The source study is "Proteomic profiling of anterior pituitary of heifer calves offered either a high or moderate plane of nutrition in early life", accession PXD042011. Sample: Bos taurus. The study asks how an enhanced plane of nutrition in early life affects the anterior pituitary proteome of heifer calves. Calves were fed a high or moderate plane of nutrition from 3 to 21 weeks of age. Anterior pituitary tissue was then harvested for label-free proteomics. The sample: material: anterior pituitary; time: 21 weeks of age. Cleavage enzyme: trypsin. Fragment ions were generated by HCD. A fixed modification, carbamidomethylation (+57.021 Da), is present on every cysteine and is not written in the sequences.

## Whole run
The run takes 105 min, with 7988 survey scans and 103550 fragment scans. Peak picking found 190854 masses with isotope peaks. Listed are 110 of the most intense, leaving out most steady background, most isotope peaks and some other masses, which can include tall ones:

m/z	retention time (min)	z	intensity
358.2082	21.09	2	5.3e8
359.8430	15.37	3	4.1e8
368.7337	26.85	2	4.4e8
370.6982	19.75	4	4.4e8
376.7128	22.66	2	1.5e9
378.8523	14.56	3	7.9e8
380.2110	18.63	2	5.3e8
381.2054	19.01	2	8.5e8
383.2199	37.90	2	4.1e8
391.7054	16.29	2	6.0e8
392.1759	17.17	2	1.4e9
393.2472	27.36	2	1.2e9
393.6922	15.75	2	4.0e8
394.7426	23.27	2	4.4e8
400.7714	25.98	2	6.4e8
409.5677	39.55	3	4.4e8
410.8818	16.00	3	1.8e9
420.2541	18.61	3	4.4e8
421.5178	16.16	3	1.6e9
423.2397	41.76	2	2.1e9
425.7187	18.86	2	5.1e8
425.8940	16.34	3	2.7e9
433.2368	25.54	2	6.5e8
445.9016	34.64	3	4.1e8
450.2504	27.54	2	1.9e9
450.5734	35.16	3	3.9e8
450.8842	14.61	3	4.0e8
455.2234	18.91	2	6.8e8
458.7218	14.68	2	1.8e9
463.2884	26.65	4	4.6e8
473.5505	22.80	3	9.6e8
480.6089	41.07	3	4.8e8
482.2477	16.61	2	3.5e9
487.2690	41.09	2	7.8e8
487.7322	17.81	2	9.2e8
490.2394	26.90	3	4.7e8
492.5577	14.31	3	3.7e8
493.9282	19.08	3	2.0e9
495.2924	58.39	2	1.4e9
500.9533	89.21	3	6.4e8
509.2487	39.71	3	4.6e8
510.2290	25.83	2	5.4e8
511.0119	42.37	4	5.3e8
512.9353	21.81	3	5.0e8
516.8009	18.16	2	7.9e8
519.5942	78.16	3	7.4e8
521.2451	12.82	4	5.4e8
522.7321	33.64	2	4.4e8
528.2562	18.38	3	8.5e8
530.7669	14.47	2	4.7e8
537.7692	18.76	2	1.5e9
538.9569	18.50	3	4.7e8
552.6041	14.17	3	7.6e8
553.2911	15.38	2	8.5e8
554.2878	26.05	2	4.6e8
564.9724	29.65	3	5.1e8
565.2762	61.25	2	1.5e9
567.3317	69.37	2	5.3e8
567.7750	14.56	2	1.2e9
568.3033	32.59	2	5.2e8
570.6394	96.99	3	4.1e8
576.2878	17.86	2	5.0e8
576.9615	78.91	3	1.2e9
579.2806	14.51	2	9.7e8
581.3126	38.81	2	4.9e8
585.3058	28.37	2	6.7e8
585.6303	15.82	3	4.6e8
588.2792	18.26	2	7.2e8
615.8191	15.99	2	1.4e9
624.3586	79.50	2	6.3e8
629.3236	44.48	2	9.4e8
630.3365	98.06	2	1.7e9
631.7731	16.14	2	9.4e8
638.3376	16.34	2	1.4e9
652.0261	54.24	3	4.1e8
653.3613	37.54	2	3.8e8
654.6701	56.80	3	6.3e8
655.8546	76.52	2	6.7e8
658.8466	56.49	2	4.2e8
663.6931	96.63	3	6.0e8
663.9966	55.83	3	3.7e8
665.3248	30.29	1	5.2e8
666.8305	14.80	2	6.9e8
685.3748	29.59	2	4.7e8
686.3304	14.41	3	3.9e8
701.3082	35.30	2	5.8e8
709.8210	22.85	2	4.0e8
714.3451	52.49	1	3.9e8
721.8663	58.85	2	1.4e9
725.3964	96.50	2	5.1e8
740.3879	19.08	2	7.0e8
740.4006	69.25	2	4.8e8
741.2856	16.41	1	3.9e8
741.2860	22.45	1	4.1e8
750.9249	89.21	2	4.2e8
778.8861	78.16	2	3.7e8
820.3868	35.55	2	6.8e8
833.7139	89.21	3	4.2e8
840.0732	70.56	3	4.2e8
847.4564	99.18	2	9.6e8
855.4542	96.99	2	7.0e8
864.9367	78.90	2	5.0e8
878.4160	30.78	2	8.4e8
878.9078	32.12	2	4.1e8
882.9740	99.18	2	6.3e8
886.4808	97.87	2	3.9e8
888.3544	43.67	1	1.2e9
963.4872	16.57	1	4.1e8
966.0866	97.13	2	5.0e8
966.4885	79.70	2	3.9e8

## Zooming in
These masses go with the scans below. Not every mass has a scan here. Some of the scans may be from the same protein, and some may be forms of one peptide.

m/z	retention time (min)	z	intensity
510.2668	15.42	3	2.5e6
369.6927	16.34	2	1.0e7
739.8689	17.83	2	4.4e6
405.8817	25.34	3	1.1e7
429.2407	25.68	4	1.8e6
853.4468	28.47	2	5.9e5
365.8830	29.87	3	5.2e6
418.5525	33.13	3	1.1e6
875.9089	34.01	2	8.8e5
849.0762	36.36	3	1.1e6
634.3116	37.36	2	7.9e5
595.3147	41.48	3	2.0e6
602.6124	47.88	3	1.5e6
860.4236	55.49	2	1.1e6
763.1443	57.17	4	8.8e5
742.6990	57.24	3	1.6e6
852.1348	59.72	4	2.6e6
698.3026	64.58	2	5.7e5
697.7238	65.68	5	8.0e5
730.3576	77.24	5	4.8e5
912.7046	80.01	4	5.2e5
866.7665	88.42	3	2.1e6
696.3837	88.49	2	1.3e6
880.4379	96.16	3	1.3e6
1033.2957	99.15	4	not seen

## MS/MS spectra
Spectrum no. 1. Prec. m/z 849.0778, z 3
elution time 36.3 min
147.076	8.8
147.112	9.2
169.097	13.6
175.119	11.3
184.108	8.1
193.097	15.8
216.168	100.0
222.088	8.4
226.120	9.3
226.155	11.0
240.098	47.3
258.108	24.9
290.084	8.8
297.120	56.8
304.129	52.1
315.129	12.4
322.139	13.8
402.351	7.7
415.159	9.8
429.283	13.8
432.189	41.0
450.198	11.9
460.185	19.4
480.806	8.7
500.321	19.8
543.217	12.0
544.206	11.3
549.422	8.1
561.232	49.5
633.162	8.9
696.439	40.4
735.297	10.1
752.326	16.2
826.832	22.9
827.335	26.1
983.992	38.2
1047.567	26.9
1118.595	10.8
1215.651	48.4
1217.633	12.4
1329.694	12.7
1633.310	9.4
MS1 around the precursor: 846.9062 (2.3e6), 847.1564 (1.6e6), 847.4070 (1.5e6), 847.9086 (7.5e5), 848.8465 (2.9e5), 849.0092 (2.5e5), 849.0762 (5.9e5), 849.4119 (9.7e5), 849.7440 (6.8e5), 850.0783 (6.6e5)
Peak identities:
147.11,y1 +K
429.28,y4 +GPK
500.32,y5 +A
696.44,y7 +PV
1047.57,y10 +GMY
1118.60,y11 +A
1215.65,y12 +P
1329.69,y13 +N
983.99,y20++
258.11,b2 +EQ
315.13,b3 +G
240.10,b2-H2O
297.12,b3-H2O
460.19,b4-H2O
561.23,b5-H2O
169.10,internal PA
226.12,internal PAG
226.16,internal PK
304.13,internal GYT-H2O
322.14,internal GYT
450.20,internal QGYT
Top hit: EQGYTPSGPGNQNPAGMYPVAGPKK
Reliability: good
Protein: LIM domain containing preferred translocation partner in lipoma (LPP, E1BMD6)

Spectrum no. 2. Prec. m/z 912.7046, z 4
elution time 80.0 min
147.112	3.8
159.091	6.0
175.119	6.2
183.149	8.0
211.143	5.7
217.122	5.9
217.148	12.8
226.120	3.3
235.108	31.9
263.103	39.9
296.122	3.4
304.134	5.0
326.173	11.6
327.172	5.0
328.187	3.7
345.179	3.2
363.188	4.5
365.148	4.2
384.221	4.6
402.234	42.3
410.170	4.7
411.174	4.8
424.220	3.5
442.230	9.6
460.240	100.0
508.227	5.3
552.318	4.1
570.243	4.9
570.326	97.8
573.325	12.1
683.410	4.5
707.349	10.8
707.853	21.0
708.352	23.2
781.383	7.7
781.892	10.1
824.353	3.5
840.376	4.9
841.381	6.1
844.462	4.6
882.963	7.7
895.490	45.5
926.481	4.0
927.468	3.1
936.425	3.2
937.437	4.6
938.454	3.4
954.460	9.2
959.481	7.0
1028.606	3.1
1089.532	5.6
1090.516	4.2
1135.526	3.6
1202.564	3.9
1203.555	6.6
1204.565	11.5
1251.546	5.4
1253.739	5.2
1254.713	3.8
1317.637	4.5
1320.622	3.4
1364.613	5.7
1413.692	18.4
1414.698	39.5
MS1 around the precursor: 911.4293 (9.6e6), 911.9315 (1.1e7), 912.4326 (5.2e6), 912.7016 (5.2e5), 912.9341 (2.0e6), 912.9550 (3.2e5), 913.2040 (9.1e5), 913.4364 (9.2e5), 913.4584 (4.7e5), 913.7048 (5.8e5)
Peak identities:
175.12,y1 +R
1028.61,y9
882.96,y17++
926.48,y18++ +S
263.10,b2 +FN(deam)
1135.53,b11
570.33,y10-NH3++
235.11,a2
159.09,immonium W
Top hit: FN(deam)GGGHINHSIFWTNLSPNGGGEPQGELLEAIKR
Reliability: tentative
Protein: Superoxide dismutase [Mn], mitochondrial (SOD2, P41976), if the peptide is right

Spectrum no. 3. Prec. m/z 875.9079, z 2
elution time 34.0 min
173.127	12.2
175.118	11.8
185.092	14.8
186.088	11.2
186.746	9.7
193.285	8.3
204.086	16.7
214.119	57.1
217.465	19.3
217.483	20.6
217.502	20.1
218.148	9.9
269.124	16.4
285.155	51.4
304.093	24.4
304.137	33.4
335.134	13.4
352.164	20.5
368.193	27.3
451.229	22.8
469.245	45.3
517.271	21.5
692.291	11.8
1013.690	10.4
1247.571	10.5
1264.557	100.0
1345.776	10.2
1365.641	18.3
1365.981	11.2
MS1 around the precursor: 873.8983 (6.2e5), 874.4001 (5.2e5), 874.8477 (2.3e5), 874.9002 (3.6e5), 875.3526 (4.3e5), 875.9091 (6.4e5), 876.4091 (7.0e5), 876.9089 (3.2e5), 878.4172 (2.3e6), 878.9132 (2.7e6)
Peak identities:
218.15,y2 +AK
517.27,y5 +NGQ
1264.56,y12
214.12,b2 +VN
285.16,b3 +A
368.19,b4-H2O
469.25,b5-H2O
185.09,internal PS
186.09,internal NA
Top hit: VNATTPSDMMSVNGQAK
Reliability: good
Protein: Golgi resident protein GCP60 (ACBD3, F1MRE5)

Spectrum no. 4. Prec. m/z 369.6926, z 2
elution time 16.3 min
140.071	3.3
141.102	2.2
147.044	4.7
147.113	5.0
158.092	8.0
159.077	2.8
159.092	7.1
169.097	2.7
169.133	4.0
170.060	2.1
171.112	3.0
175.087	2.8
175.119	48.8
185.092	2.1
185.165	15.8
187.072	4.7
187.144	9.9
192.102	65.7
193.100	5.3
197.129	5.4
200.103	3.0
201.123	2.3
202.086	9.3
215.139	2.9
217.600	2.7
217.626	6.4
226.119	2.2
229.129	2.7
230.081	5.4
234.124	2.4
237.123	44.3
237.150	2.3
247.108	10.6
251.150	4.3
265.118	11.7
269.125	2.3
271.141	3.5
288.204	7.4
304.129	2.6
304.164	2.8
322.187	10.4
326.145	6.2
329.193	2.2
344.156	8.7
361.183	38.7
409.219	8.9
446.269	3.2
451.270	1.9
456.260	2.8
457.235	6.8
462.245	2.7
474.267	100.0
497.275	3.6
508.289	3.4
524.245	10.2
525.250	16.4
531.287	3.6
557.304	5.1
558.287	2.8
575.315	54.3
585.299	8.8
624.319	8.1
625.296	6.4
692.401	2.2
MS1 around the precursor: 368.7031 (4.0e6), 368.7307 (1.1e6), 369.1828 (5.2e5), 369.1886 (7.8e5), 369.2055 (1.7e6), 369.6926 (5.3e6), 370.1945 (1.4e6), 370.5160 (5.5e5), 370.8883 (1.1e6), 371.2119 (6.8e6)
Peak identities: none
Top hit: no reliable match

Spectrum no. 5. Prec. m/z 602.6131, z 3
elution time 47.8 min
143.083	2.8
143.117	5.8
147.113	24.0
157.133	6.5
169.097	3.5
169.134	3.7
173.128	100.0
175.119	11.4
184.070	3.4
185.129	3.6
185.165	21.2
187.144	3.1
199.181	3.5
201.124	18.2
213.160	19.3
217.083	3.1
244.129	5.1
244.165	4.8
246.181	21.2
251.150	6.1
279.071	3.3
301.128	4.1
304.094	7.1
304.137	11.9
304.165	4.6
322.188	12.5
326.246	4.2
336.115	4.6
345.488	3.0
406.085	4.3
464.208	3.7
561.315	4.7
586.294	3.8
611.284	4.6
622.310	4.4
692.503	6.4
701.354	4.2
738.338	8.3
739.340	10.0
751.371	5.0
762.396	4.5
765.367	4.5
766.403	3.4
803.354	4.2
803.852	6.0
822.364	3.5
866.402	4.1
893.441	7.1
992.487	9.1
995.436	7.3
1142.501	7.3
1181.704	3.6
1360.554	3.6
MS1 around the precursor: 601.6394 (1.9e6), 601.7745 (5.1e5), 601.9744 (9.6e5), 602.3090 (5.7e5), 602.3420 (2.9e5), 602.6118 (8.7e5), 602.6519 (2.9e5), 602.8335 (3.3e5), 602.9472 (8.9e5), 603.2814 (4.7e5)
Peak identities:
147.11,y1 +K
246.18,y2 +V
622.31,y5 +NFD
751.37,y6 +E
866.40,y7 +D
995.44,y8 +E
1142.50,y9 +F
803.35,y13++
201.12,b2 +SI
173.13,a2
244.13,internal DK
803.85,y13++ isotope
Top hit: SIYGDKFEDENFDVK
Reliability: firm
Protein: E3 SUMO-protein ligase RanBP2 (RANBP2, A0A3Q1LLS4)

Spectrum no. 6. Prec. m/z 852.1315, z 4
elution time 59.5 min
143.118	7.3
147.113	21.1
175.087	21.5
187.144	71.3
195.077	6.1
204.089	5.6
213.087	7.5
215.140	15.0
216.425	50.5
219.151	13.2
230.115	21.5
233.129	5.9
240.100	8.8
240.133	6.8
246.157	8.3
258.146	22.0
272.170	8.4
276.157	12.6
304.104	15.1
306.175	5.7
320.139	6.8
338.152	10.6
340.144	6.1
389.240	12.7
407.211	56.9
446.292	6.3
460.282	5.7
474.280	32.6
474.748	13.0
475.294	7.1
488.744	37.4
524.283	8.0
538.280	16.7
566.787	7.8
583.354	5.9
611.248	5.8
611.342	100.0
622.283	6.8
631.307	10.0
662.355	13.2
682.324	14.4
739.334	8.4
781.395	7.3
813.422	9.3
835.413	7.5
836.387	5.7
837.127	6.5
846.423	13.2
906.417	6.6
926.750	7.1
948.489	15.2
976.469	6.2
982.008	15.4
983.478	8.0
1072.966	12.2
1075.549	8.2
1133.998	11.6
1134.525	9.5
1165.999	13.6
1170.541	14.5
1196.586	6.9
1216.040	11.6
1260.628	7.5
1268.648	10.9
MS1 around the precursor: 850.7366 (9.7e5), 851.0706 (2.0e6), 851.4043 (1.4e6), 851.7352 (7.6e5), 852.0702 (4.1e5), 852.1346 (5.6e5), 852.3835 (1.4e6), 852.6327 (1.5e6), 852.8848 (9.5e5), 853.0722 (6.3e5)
Peak identities:
147.11,y1 +K
276.16,y2 +E
389.24,y3 +L
460.28,y4 +A
662.36,y6 +MA
906.42,y8 +ED
1072.97,y19++
1166.00,y21++ +GE
474.28,b4
611.34,b5 +H
306.18,b5++
813.42,b6 +W(ox)
407.21,b6++
976.47,b7 +Y
488.74,b7++
1075.55,b8 +V
538.28,b8++
566.79,b9++ +G
631.31,b10++ +E
258.15,y2-H2O
1134.00,y21-CH4SO++
948.49,a7
340.14,internal HW(ox)
Top hit: RAFVHW(ox)YVGEGM(ox)EEGEFSEAREDMAALEK
Reliability: tentative
Protein: Tubulin alpha-1B chain (P81947) (or a close relative), if the peptide is right

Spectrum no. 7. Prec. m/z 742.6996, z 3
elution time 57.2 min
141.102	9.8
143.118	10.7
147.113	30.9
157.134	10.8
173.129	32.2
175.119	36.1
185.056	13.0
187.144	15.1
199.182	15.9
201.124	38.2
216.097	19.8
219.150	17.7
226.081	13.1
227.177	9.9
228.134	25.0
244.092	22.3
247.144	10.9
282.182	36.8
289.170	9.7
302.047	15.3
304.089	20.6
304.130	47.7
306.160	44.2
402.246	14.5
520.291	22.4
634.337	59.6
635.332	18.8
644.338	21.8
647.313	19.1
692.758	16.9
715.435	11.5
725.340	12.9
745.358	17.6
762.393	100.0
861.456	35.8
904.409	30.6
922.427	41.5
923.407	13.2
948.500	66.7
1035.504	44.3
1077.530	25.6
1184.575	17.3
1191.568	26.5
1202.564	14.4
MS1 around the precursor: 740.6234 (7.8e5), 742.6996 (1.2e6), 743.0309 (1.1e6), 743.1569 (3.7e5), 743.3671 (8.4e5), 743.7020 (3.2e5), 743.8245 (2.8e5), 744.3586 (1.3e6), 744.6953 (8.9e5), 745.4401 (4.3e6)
Peak identities:
175.12,y1 +R
306.16,y2 +M
520.29,y4 +TI
634.34,y5 +N
762.39,y6 +Q
861.46,y7 +V
948.50,y8 +S
1077.53,y9 +E
1191.57,y10 +N
647.31,b5
922.43,b8 +SST
1035.50,b9 +L
904.41,b16++
745.36,y6-NH3
216.10,internal NT
226.08,internal NE-H2O
228.13,internal LN
244.09,internal NE
Top hit: VREFDSSTLNESVQNTIMR
Reliability: firm
Protein: Protein YIPF6 (YIPF6, A6QLC6)

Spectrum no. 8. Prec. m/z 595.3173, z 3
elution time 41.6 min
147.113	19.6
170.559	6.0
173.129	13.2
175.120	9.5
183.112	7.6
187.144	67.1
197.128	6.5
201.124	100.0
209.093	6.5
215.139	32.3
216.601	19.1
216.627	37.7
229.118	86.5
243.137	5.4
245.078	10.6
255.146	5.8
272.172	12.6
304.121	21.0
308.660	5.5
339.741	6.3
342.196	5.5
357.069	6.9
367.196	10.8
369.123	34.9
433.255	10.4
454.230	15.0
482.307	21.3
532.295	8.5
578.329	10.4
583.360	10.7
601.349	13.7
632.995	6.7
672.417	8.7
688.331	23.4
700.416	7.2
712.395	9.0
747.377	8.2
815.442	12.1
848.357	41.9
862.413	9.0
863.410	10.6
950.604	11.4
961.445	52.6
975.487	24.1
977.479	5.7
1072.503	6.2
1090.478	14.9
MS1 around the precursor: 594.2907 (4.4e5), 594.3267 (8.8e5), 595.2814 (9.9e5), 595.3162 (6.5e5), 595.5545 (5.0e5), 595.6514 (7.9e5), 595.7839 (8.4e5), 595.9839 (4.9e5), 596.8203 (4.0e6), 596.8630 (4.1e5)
Peak identities:
175.12,y1 +R
272.17,y2 +P
482.31,y4 +PL
583.36,y5 +T
712.40,y6 +E
433.26,b3 +RLY
601.35,b5 +PA
700.42,b6 +V
815.44,b7 +D
255.15,y2-NH3
342.20,b6-NH3++
672.42,a6
Top hit: RLYPAVDEQETPLPR
Reliability: good
Protein: RAN binding protein 9 (RANBP9, A0A3Q1MPB6)
Apparently also in the isolation window: VELCSFSGYK (2+), giving y1 147.11, b2 229.12, y3 367.20, y4 454.23, y6 688.33, y7 848.36, y8 961.45

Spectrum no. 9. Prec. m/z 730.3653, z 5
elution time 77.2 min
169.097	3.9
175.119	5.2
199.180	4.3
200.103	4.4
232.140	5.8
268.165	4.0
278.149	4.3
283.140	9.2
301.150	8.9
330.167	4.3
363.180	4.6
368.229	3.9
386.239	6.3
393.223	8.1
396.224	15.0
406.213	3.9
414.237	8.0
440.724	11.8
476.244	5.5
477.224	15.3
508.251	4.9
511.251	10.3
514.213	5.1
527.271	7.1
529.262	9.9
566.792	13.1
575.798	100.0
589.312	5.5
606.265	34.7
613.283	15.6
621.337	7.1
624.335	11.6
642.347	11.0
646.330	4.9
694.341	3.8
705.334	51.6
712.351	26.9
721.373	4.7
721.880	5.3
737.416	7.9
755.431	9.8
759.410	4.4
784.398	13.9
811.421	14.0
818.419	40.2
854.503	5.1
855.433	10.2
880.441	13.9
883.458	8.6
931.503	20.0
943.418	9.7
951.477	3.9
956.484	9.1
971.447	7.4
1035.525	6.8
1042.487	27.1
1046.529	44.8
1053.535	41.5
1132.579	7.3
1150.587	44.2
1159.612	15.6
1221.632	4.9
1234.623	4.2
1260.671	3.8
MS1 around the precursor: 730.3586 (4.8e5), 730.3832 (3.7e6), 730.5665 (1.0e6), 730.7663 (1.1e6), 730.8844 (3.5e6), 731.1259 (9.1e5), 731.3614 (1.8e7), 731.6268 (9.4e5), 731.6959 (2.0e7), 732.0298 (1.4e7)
Peak identities: none
Top hit: no reliable match

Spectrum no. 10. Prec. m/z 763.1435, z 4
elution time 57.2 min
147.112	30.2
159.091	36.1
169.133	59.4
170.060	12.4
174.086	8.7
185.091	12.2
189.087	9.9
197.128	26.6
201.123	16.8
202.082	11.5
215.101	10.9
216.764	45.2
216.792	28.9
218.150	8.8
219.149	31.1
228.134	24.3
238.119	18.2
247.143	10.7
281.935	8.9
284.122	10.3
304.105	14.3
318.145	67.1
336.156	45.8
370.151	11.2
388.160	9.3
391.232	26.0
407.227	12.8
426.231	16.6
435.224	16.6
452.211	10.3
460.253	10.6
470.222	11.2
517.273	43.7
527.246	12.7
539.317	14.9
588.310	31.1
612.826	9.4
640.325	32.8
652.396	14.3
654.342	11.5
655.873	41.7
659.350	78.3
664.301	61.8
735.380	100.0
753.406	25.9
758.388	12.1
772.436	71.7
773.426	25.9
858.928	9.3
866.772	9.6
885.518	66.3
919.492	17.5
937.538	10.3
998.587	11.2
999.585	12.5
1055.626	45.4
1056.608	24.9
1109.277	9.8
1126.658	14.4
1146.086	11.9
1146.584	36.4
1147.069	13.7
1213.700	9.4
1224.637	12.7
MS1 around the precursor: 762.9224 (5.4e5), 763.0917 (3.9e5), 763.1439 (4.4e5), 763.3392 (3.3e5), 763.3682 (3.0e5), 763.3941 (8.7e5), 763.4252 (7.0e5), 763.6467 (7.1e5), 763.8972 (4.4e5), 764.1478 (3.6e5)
Peak identities:
147.11,y1 +K
391.23,y3 +PF
919.49,y8
460.25,y8++
1224.64,y11 +PAH
612.83,y11++
1146.09,y22++
189.09,b2 +TS
336.16,b3 +F
435.22,b4 +V
318.15,b3-H2O
407.23,a4
Top hit: TSFVQPVPGEGMRPSLAAPAHTTQPTPFK
Reliability: good
Protein: E3 SUMO-protein ligase RanBP2 (RANBP2, A0A3Q1LLS4)
Apparently also in the isolation window: VDPSAGLLIAAGGGGAAK (2+), giving b2 215.10, y2 218.15, b5 470.22, y7 517.27, b6 527.25, y8 588.31, y9 659.35, y10 772.44, y11 885.52, b10 937.54, y13 1055.63, y14 1126.66

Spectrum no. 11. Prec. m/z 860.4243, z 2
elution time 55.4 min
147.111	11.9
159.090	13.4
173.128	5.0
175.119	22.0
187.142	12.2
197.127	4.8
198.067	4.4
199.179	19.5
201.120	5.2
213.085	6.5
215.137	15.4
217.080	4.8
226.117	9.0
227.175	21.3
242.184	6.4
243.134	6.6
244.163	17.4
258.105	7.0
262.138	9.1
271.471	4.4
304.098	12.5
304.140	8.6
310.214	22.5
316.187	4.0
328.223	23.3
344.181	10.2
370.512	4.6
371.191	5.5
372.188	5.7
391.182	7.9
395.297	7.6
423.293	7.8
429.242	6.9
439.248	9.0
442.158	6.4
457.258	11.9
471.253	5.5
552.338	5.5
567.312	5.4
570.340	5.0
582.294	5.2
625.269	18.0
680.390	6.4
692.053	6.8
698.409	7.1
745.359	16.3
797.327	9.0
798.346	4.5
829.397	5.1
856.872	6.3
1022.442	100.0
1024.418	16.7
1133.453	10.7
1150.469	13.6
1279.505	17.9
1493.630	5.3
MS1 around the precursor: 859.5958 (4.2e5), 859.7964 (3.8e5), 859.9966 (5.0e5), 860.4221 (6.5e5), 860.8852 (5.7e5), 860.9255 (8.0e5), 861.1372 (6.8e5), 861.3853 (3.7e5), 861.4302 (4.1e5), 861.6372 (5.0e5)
Peak identities:
175.12,y1 +R
797.33,y7
1022.44,y9 +PQ
227.18,b2 +LL
328.22,b3 +T
698.41,b6 +LEQ
310.21,b3-H2O
423.29,b4-H2O
552.34,b5-H2O
680.39,b6-H2O
199.18,a2
197.13,internal LT-H2O
215.14,internal LT
226.12,internal QP
243.13,internal LE
344.18,internal TLE
371.19,internal LEQ
Top hit: LLTLEQPQGDSMMTR
Reliability: firm
Protein: COMTD1 protein (COMTD1, A4IFU3)

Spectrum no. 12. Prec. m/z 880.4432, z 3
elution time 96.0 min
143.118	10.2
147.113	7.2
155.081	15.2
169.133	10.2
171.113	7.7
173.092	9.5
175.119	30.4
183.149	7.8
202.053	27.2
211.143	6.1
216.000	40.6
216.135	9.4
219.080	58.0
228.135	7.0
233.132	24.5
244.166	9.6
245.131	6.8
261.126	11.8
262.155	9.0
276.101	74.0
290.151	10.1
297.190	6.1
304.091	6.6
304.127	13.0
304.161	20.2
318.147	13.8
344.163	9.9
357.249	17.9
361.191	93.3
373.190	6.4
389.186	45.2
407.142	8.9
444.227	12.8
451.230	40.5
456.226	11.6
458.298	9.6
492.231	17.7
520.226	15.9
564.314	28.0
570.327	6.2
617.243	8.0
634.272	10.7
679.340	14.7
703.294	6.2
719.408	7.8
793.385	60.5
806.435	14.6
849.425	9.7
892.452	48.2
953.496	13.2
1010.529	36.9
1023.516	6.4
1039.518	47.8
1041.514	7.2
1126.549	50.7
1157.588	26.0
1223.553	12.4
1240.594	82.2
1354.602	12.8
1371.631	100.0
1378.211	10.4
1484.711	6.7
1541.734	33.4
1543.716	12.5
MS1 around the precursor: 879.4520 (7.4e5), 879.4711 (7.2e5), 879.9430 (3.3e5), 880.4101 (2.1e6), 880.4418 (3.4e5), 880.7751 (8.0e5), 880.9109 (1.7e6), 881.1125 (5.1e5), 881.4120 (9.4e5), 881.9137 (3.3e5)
Peak identities:
147.11,y1 +K
357.25,y3 +PL
458.30,y4 +T
719.41,y6 +FN
806.44,y7 +S
953.50,y8 +F
1010.53,y9 +G
1157.59,y10 +F
216.14,b2 +SK
849.43,b8
Top hit: SKPFAFGNSSTTGSLFGFSFNTPLK
Reliability: good
Protein: E3 SUMO-protein ligase RanBP2 (RANBP2, A0A3Q1LLS4)

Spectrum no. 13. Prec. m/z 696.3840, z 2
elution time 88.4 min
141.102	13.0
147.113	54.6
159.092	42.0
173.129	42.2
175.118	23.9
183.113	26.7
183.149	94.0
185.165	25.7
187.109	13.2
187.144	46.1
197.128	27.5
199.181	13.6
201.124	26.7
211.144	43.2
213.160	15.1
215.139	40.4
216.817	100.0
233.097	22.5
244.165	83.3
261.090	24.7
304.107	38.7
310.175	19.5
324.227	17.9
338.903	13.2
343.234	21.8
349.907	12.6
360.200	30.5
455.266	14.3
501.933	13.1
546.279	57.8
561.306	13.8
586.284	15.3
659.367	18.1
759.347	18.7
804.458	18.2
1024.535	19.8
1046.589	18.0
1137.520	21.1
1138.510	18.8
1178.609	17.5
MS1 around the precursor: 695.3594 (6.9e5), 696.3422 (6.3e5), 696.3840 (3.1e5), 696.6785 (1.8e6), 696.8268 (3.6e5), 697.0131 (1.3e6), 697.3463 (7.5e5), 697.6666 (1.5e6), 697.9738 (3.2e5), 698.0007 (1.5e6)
Peak identities:
147.11,y1 +K
244.17,y2 +P
343.23,y3 +V
804.46,y7
1046.59,y9 +EL
215.14,b2 +IT
197.13,b2-H2O
187.14,a2
Top hit: ITMELFSNIVPK
Reliability: firm
Protein: E3 SUMO-protein ligase RanBP2 (RANBP2, A0A3Q1LLS4)

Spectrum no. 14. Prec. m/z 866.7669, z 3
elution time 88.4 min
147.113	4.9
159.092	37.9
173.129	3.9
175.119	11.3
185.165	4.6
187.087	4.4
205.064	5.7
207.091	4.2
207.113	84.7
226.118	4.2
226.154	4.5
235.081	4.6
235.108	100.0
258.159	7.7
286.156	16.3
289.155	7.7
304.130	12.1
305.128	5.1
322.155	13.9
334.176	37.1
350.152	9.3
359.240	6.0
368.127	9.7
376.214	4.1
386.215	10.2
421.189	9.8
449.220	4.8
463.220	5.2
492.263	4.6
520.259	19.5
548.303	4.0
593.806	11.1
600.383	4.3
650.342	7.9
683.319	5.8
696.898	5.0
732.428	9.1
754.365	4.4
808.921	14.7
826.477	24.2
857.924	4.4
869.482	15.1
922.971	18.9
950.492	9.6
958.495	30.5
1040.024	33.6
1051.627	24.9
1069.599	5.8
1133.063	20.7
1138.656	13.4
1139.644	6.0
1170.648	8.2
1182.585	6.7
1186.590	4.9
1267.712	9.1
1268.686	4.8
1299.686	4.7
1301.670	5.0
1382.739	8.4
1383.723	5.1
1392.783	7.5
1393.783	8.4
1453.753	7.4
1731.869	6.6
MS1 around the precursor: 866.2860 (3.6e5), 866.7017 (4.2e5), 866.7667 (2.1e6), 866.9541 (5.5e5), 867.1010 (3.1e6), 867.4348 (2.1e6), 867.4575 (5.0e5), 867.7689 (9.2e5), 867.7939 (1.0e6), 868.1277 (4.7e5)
Peak identities:
175.12,y1 +R
359.24,y3 +AI
600.38,y5 +QL
826.48,y7 +PE
1051.63,y9 +PK
1138.66,y10 +S
1267.71,y11 +E
1382.74,y12 +D
1453.75,y13 +A
808.92,y14++ +Y
1731.87,y15 +D
922.97,y16++ +L
958.50,y17++ +A
1040.02,y18++ +Y
1133.06,y19++ +W
1182.59,y20++ +V
235.11,b2 +SF
334.18,b3 +V
520.26,b4 +W
683.32,b5 +Y
754.37,b6 +A
857.92,y15-NH3++
207.11,a2
492.26,a4
226.15,internal PK
258.16,internal VW-CO
286.16,internal VW
322.16,internal WY-CO
350.15,internal WY
421.19,internal WYA
449.22,internal VWY
463.22,internal YALD
159.09,immonium W
Top hit: SFVWYALDYADESPKPEQLAIR
Reliability: firm
Protein: E3 SUMO-protein ligase RanBP2 (RANBP2, A0A3Q1LLS4)

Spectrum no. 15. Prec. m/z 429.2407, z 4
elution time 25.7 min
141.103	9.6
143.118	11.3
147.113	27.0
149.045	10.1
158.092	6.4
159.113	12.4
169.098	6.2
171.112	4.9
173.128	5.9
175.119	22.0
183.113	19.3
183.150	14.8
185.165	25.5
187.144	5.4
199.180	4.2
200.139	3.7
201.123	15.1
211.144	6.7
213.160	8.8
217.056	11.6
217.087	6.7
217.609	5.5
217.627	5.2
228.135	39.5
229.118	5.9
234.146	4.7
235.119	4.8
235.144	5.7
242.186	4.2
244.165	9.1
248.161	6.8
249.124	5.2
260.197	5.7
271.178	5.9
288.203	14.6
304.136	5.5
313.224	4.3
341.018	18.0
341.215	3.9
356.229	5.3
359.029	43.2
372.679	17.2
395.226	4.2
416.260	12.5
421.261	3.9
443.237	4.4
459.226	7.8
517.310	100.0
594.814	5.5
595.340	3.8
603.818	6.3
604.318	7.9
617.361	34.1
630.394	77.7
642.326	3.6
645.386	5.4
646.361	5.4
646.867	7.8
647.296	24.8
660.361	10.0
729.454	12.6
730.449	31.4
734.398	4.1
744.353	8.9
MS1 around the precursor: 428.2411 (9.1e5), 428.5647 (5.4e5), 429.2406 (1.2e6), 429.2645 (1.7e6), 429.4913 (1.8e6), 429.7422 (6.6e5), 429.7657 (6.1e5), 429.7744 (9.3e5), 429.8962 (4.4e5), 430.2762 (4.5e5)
Peak identities: none
Top hit: unidentified

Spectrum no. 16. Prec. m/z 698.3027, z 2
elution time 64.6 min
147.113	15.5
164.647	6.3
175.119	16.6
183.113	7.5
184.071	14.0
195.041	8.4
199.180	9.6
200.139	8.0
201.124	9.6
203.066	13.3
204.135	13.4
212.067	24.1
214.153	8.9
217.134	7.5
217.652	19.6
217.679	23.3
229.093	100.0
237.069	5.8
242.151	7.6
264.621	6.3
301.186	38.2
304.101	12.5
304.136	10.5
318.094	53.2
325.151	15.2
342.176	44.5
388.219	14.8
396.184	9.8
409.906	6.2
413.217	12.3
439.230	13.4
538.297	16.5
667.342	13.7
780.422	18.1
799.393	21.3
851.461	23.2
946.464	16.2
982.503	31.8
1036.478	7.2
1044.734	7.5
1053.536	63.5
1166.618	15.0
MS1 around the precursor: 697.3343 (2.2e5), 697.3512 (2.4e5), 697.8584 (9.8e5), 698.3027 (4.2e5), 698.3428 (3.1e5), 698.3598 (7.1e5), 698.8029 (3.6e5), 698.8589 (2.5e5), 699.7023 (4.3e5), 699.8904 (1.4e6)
Peak identities:
147.11,y1 +K
204.14,y2 +G
301.19,y3 +P
388.22,y4 +S
799.39,y7 +TFY
946.46,y8 +F
203.07,b2 +SD
318.09,b3 +D
Top hit: SDDMFTFYSPGK via the M+1 peak
Reliability: firm
Protein: E3 SUMO-protein ligase RanBP2 (RANBP2, A0A3Q1LLS4)

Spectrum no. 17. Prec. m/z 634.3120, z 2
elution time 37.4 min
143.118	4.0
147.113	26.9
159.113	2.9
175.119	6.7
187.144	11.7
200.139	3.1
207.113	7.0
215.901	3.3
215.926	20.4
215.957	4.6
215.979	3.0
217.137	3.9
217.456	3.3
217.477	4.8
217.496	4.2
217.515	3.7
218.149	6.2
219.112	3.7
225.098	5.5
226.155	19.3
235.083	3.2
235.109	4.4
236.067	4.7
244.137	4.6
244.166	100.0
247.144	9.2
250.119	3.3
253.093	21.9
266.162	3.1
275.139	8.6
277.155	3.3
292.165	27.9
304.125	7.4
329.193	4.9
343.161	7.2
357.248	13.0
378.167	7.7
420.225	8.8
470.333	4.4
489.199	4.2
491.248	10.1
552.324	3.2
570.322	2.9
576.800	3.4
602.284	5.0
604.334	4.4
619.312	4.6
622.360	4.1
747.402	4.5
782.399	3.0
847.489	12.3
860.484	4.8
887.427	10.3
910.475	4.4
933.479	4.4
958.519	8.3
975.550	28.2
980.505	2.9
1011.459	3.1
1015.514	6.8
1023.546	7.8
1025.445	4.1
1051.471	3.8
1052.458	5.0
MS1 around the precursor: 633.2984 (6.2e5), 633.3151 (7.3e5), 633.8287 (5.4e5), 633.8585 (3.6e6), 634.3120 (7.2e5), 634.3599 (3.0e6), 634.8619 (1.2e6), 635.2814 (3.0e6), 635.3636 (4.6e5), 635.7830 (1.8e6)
Peak identities:
147.11,y1 +K
218.15,y2 +A
887.43,y7
1015.51,y8 +K
576.80,y9++ +H
253.09,b2 +DH
200.14,y2-H2O
235.08,b2-H2O
225.10,a2
Top hit: DHKFDLMYAK
Reliability: firm
Protein: Tubulin alpha-1B chain (P81947) (or a close relative)

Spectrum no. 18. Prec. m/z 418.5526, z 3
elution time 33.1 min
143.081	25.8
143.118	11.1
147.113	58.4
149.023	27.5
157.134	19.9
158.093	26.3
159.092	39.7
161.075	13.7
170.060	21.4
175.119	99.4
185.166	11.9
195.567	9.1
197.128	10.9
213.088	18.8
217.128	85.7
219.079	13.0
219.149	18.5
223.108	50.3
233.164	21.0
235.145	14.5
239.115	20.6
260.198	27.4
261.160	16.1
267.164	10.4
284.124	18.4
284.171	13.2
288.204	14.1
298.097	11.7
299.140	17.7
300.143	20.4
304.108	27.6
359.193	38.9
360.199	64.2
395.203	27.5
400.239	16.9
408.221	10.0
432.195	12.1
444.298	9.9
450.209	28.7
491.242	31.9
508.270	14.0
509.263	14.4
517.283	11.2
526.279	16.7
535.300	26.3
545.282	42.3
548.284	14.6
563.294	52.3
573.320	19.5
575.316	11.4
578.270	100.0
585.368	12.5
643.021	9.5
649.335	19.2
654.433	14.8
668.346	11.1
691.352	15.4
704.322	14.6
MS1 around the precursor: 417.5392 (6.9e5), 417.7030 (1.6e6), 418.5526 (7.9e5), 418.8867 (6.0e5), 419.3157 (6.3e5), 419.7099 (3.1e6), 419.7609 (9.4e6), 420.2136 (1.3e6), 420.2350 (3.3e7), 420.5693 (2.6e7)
Peak identities:
175.12,y1 +R
360.20,y3 +AN
491.24,y4 +M
578.27,y5 +S
691.35,y6 +L
508.27,y10++
239.12,b2 +HT
450.21,b5 +GPG
563.29,b6 +L
158.09,y1-NH3
432.20,b5-H2O
545.28,b6-H2O
535.30,a6
Top hit: HTGPGLLSMANR
Reliability: firm
Protein: E3 SUMO-protein ligase RanBP2 (RANBP2, A0A3Q1LLS4)

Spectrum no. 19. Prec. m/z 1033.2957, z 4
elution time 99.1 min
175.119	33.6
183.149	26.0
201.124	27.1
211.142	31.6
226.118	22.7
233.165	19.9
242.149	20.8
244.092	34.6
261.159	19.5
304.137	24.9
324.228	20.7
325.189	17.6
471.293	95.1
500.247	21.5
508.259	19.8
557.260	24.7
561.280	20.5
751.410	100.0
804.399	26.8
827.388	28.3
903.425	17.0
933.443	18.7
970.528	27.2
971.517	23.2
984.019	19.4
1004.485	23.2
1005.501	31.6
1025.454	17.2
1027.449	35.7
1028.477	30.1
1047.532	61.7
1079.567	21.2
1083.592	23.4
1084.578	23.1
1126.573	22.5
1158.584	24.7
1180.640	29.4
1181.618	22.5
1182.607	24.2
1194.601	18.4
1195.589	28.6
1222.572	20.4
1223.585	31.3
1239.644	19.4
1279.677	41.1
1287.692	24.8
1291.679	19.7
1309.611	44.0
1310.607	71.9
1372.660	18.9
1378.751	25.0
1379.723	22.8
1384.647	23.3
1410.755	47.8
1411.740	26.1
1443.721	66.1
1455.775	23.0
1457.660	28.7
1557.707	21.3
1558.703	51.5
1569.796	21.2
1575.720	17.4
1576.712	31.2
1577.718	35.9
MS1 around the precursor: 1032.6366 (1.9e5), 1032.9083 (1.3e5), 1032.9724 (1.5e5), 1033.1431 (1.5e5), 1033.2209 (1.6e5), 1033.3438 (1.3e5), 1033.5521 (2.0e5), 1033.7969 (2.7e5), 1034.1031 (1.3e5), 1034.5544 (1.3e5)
Peak identities:
751.41,y6
1079.57,y9 +NTI
1180.64,y10 +T
1279.68,y11 +V
1378.75,y12 +V
1182.61,y21++
1379.72,y25++
261.16,b2 +IF
970.53,b9
1083.59,b10 +L
1372.66,b13 +SSD
1443.72,b14 +A
1239.64,b12-H2O
233.17,a2
Top hit: IFVMATHGLLSSDAPLLIEESAIDEVVVTNTIPHEIQK
Reliability: good
Protein: Phosphoribosyl pyrophosphate synthase-associated protein 2 (PRPSAP2, A2VDS0)

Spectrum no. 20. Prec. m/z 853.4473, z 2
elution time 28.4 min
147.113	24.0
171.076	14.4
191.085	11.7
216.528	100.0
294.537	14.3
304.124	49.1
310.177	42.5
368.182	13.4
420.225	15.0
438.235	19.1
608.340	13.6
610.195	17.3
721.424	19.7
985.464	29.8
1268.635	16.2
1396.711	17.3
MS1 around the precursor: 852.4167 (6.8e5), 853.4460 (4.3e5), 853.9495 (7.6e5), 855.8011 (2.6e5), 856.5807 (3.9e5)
Peak identities:
147.11,y1 +K
310.18,y2 +Y
438.24,y3 +Q
608.34,y5 +GI
721.42,y6 +L
985.46,b9
1396.71,b13
420.23,y3-H2O
Top hit: LRNAGTEQDLGIQYK
Reliability: good
Protein: Catenin alpha-1 (CTNNA1, Q3MHM6)

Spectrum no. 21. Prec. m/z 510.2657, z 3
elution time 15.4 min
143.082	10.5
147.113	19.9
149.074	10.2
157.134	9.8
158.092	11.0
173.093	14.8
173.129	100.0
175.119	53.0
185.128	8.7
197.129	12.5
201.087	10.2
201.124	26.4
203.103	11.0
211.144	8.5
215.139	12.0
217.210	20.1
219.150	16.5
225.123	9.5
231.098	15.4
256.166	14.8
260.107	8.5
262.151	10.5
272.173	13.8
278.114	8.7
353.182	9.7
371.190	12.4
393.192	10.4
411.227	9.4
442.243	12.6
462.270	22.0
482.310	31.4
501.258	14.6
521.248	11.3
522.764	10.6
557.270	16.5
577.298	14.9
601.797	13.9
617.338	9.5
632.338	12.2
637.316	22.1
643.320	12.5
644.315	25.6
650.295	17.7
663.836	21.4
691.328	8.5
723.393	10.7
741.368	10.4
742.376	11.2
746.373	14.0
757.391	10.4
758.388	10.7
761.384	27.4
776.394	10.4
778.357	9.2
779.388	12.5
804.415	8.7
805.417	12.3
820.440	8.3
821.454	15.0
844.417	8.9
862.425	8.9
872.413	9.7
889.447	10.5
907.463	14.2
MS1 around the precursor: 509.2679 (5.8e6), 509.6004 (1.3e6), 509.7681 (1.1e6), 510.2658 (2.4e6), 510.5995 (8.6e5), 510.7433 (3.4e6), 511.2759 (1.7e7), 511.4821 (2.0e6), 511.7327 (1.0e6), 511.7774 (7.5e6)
Peak identities:
175.12,y1 +R
272.17,y2 +P
482.31,y4 +PL
907.46,y7 +QCH
522.76,y8++ +H
601.80,y10++ +SA
637.32,y11++ +A
143.08,b2 +AA
256.17,b3 +L
158.09,y1-NH3
Top hit: AALASAHQCHPLPR
Reliability: firm
Protein: Uridine-cytidine kinase (UCKL1, A0AAA9RXF8)

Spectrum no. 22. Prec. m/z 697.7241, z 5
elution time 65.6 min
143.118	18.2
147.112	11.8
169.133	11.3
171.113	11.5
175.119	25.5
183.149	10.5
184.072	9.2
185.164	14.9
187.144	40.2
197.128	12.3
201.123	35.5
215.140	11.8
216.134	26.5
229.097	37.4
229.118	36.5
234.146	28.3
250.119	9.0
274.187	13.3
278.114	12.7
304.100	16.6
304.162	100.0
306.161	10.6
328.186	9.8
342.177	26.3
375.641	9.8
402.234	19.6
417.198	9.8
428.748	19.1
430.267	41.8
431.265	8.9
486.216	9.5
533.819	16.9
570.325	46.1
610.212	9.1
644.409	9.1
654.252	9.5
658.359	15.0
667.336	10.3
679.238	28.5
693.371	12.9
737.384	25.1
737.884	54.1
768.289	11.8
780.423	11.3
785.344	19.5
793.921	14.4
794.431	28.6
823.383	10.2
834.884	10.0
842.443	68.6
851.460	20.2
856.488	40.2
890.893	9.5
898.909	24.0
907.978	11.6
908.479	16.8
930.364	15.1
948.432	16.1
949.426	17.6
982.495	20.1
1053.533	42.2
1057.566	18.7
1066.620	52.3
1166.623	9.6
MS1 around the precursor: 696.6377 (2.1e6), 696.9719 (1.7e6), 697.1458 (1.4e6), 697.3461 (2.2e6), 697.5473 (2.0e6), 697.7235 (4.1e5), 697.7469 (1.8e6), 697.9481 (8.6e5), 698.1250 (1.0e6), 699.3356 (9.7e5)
Peak identities:
175.12,y1 +R
274.19,y2 +V
644.41,y5 +KIE
856.49,y7 +PD
428.75,y7++
1066.62,y9 +PL
533.82,y9++
768.29,b9
679.24,b8-H2O
375.64,b9-H2O++
Top hit: GHDADGGSAQGDEEDDGPHFEPVVPLPDKIEVR
Reliability: tentative
Protein: E3 SUMO-protein ligase RanBP2 (RANBP2, A0A3Q1LLS4), if the peptide is right
Apparently also in the isolation window: NNIAMALEVTYR (2+), giving b3 342.18, y5 667.34, y6 780.42, y7 851.46, y8 982.50, y9 1053.53, y10 1166.62

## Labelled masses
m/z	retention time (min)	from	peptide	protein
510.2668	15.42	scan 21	AALASAHQCHPLPR	UCKL1
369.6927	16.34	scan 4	unlabelled	-
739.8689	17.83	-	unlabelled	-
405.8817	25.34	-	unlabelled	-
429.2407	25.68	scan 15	unlabelled	-
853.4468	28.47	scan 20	LRNAGTEQDLGIQYK	CTNNA1
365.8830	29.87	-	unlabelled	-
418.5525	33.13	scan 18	HTGPGLLSMANR	RANBP2
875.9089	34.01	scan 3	VNATTPSDMMSVNGQAK	ACBD3
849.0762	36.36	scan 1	EQGYTPSGPGNQNPAGMYPVAGPKK	LPP
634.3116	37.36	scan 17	DHKFDLMYAK	Tubulin alpha-1B chain (P81947) (or a close relative)
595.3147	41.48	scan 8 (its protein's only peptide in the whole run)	RLYPAVDEQETPLPR	RANBP9 (rests on one peptide)
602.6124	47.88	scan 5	SIYGDKFEDENFDVK	RANBP2
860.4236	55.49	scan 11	LLTLEQPQGDSMMTR	COMTD1
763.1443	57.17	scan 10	TSFVQPVPGEGMRPSLAAPAHTTQPTPFK	RANBP2
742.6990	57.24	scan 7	VREFDSSTLNESVQNTIMR	YIPF6
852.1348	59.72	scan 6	RAFVHW(ox)YVGEGM(ox)EEGEFSEAREDMAALEK (only a guess)	Tubulin alpha-1B chain (P81947) (or a close relative), if the peptide is right
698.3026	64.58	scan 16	SDDMFTFYSPGK via the M+1 peak	RANBP2
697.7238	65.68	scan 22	GHDADGGSAQGDEEDDGPHFEPVVPLPDKIEVR (uncertain)	RANBP2, if the peptide is right
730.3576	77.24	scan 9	unlabelled	-
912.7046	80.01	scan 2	FN(deam)GGGHINHSIFWTNLSPNGGGEPQGELLEAIKR (uncertain)	SOD2, if the peptide is right
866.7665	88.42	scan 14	SFVWYALDYADESPKPEQLAIR	RANBP2
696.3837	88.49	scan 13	ITMELFSNIVPK	RANBP2
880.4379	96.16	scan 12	SKPFAFGNSSTTGSLFGFSFNTPLK	RANBP2
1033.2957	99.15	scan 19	IFVMATHGLLSSDAPLLIEESAIDEVVVTNTIPHEIQK	PRPSAP2

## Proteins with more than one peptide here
- Scans 5, 10, 12, 13, 14, 16 and 18: 7 peptides of E3 SUMO-protein ligase RanBP2 (RANBP2, A0A3Q1LLS4). These scans cover residues 1085-1113, 1206-1217, 1341-1362, 2428-2452, 2973-2984 and 3030-3056 of its 3117 residues. Scan 22 may belong here too.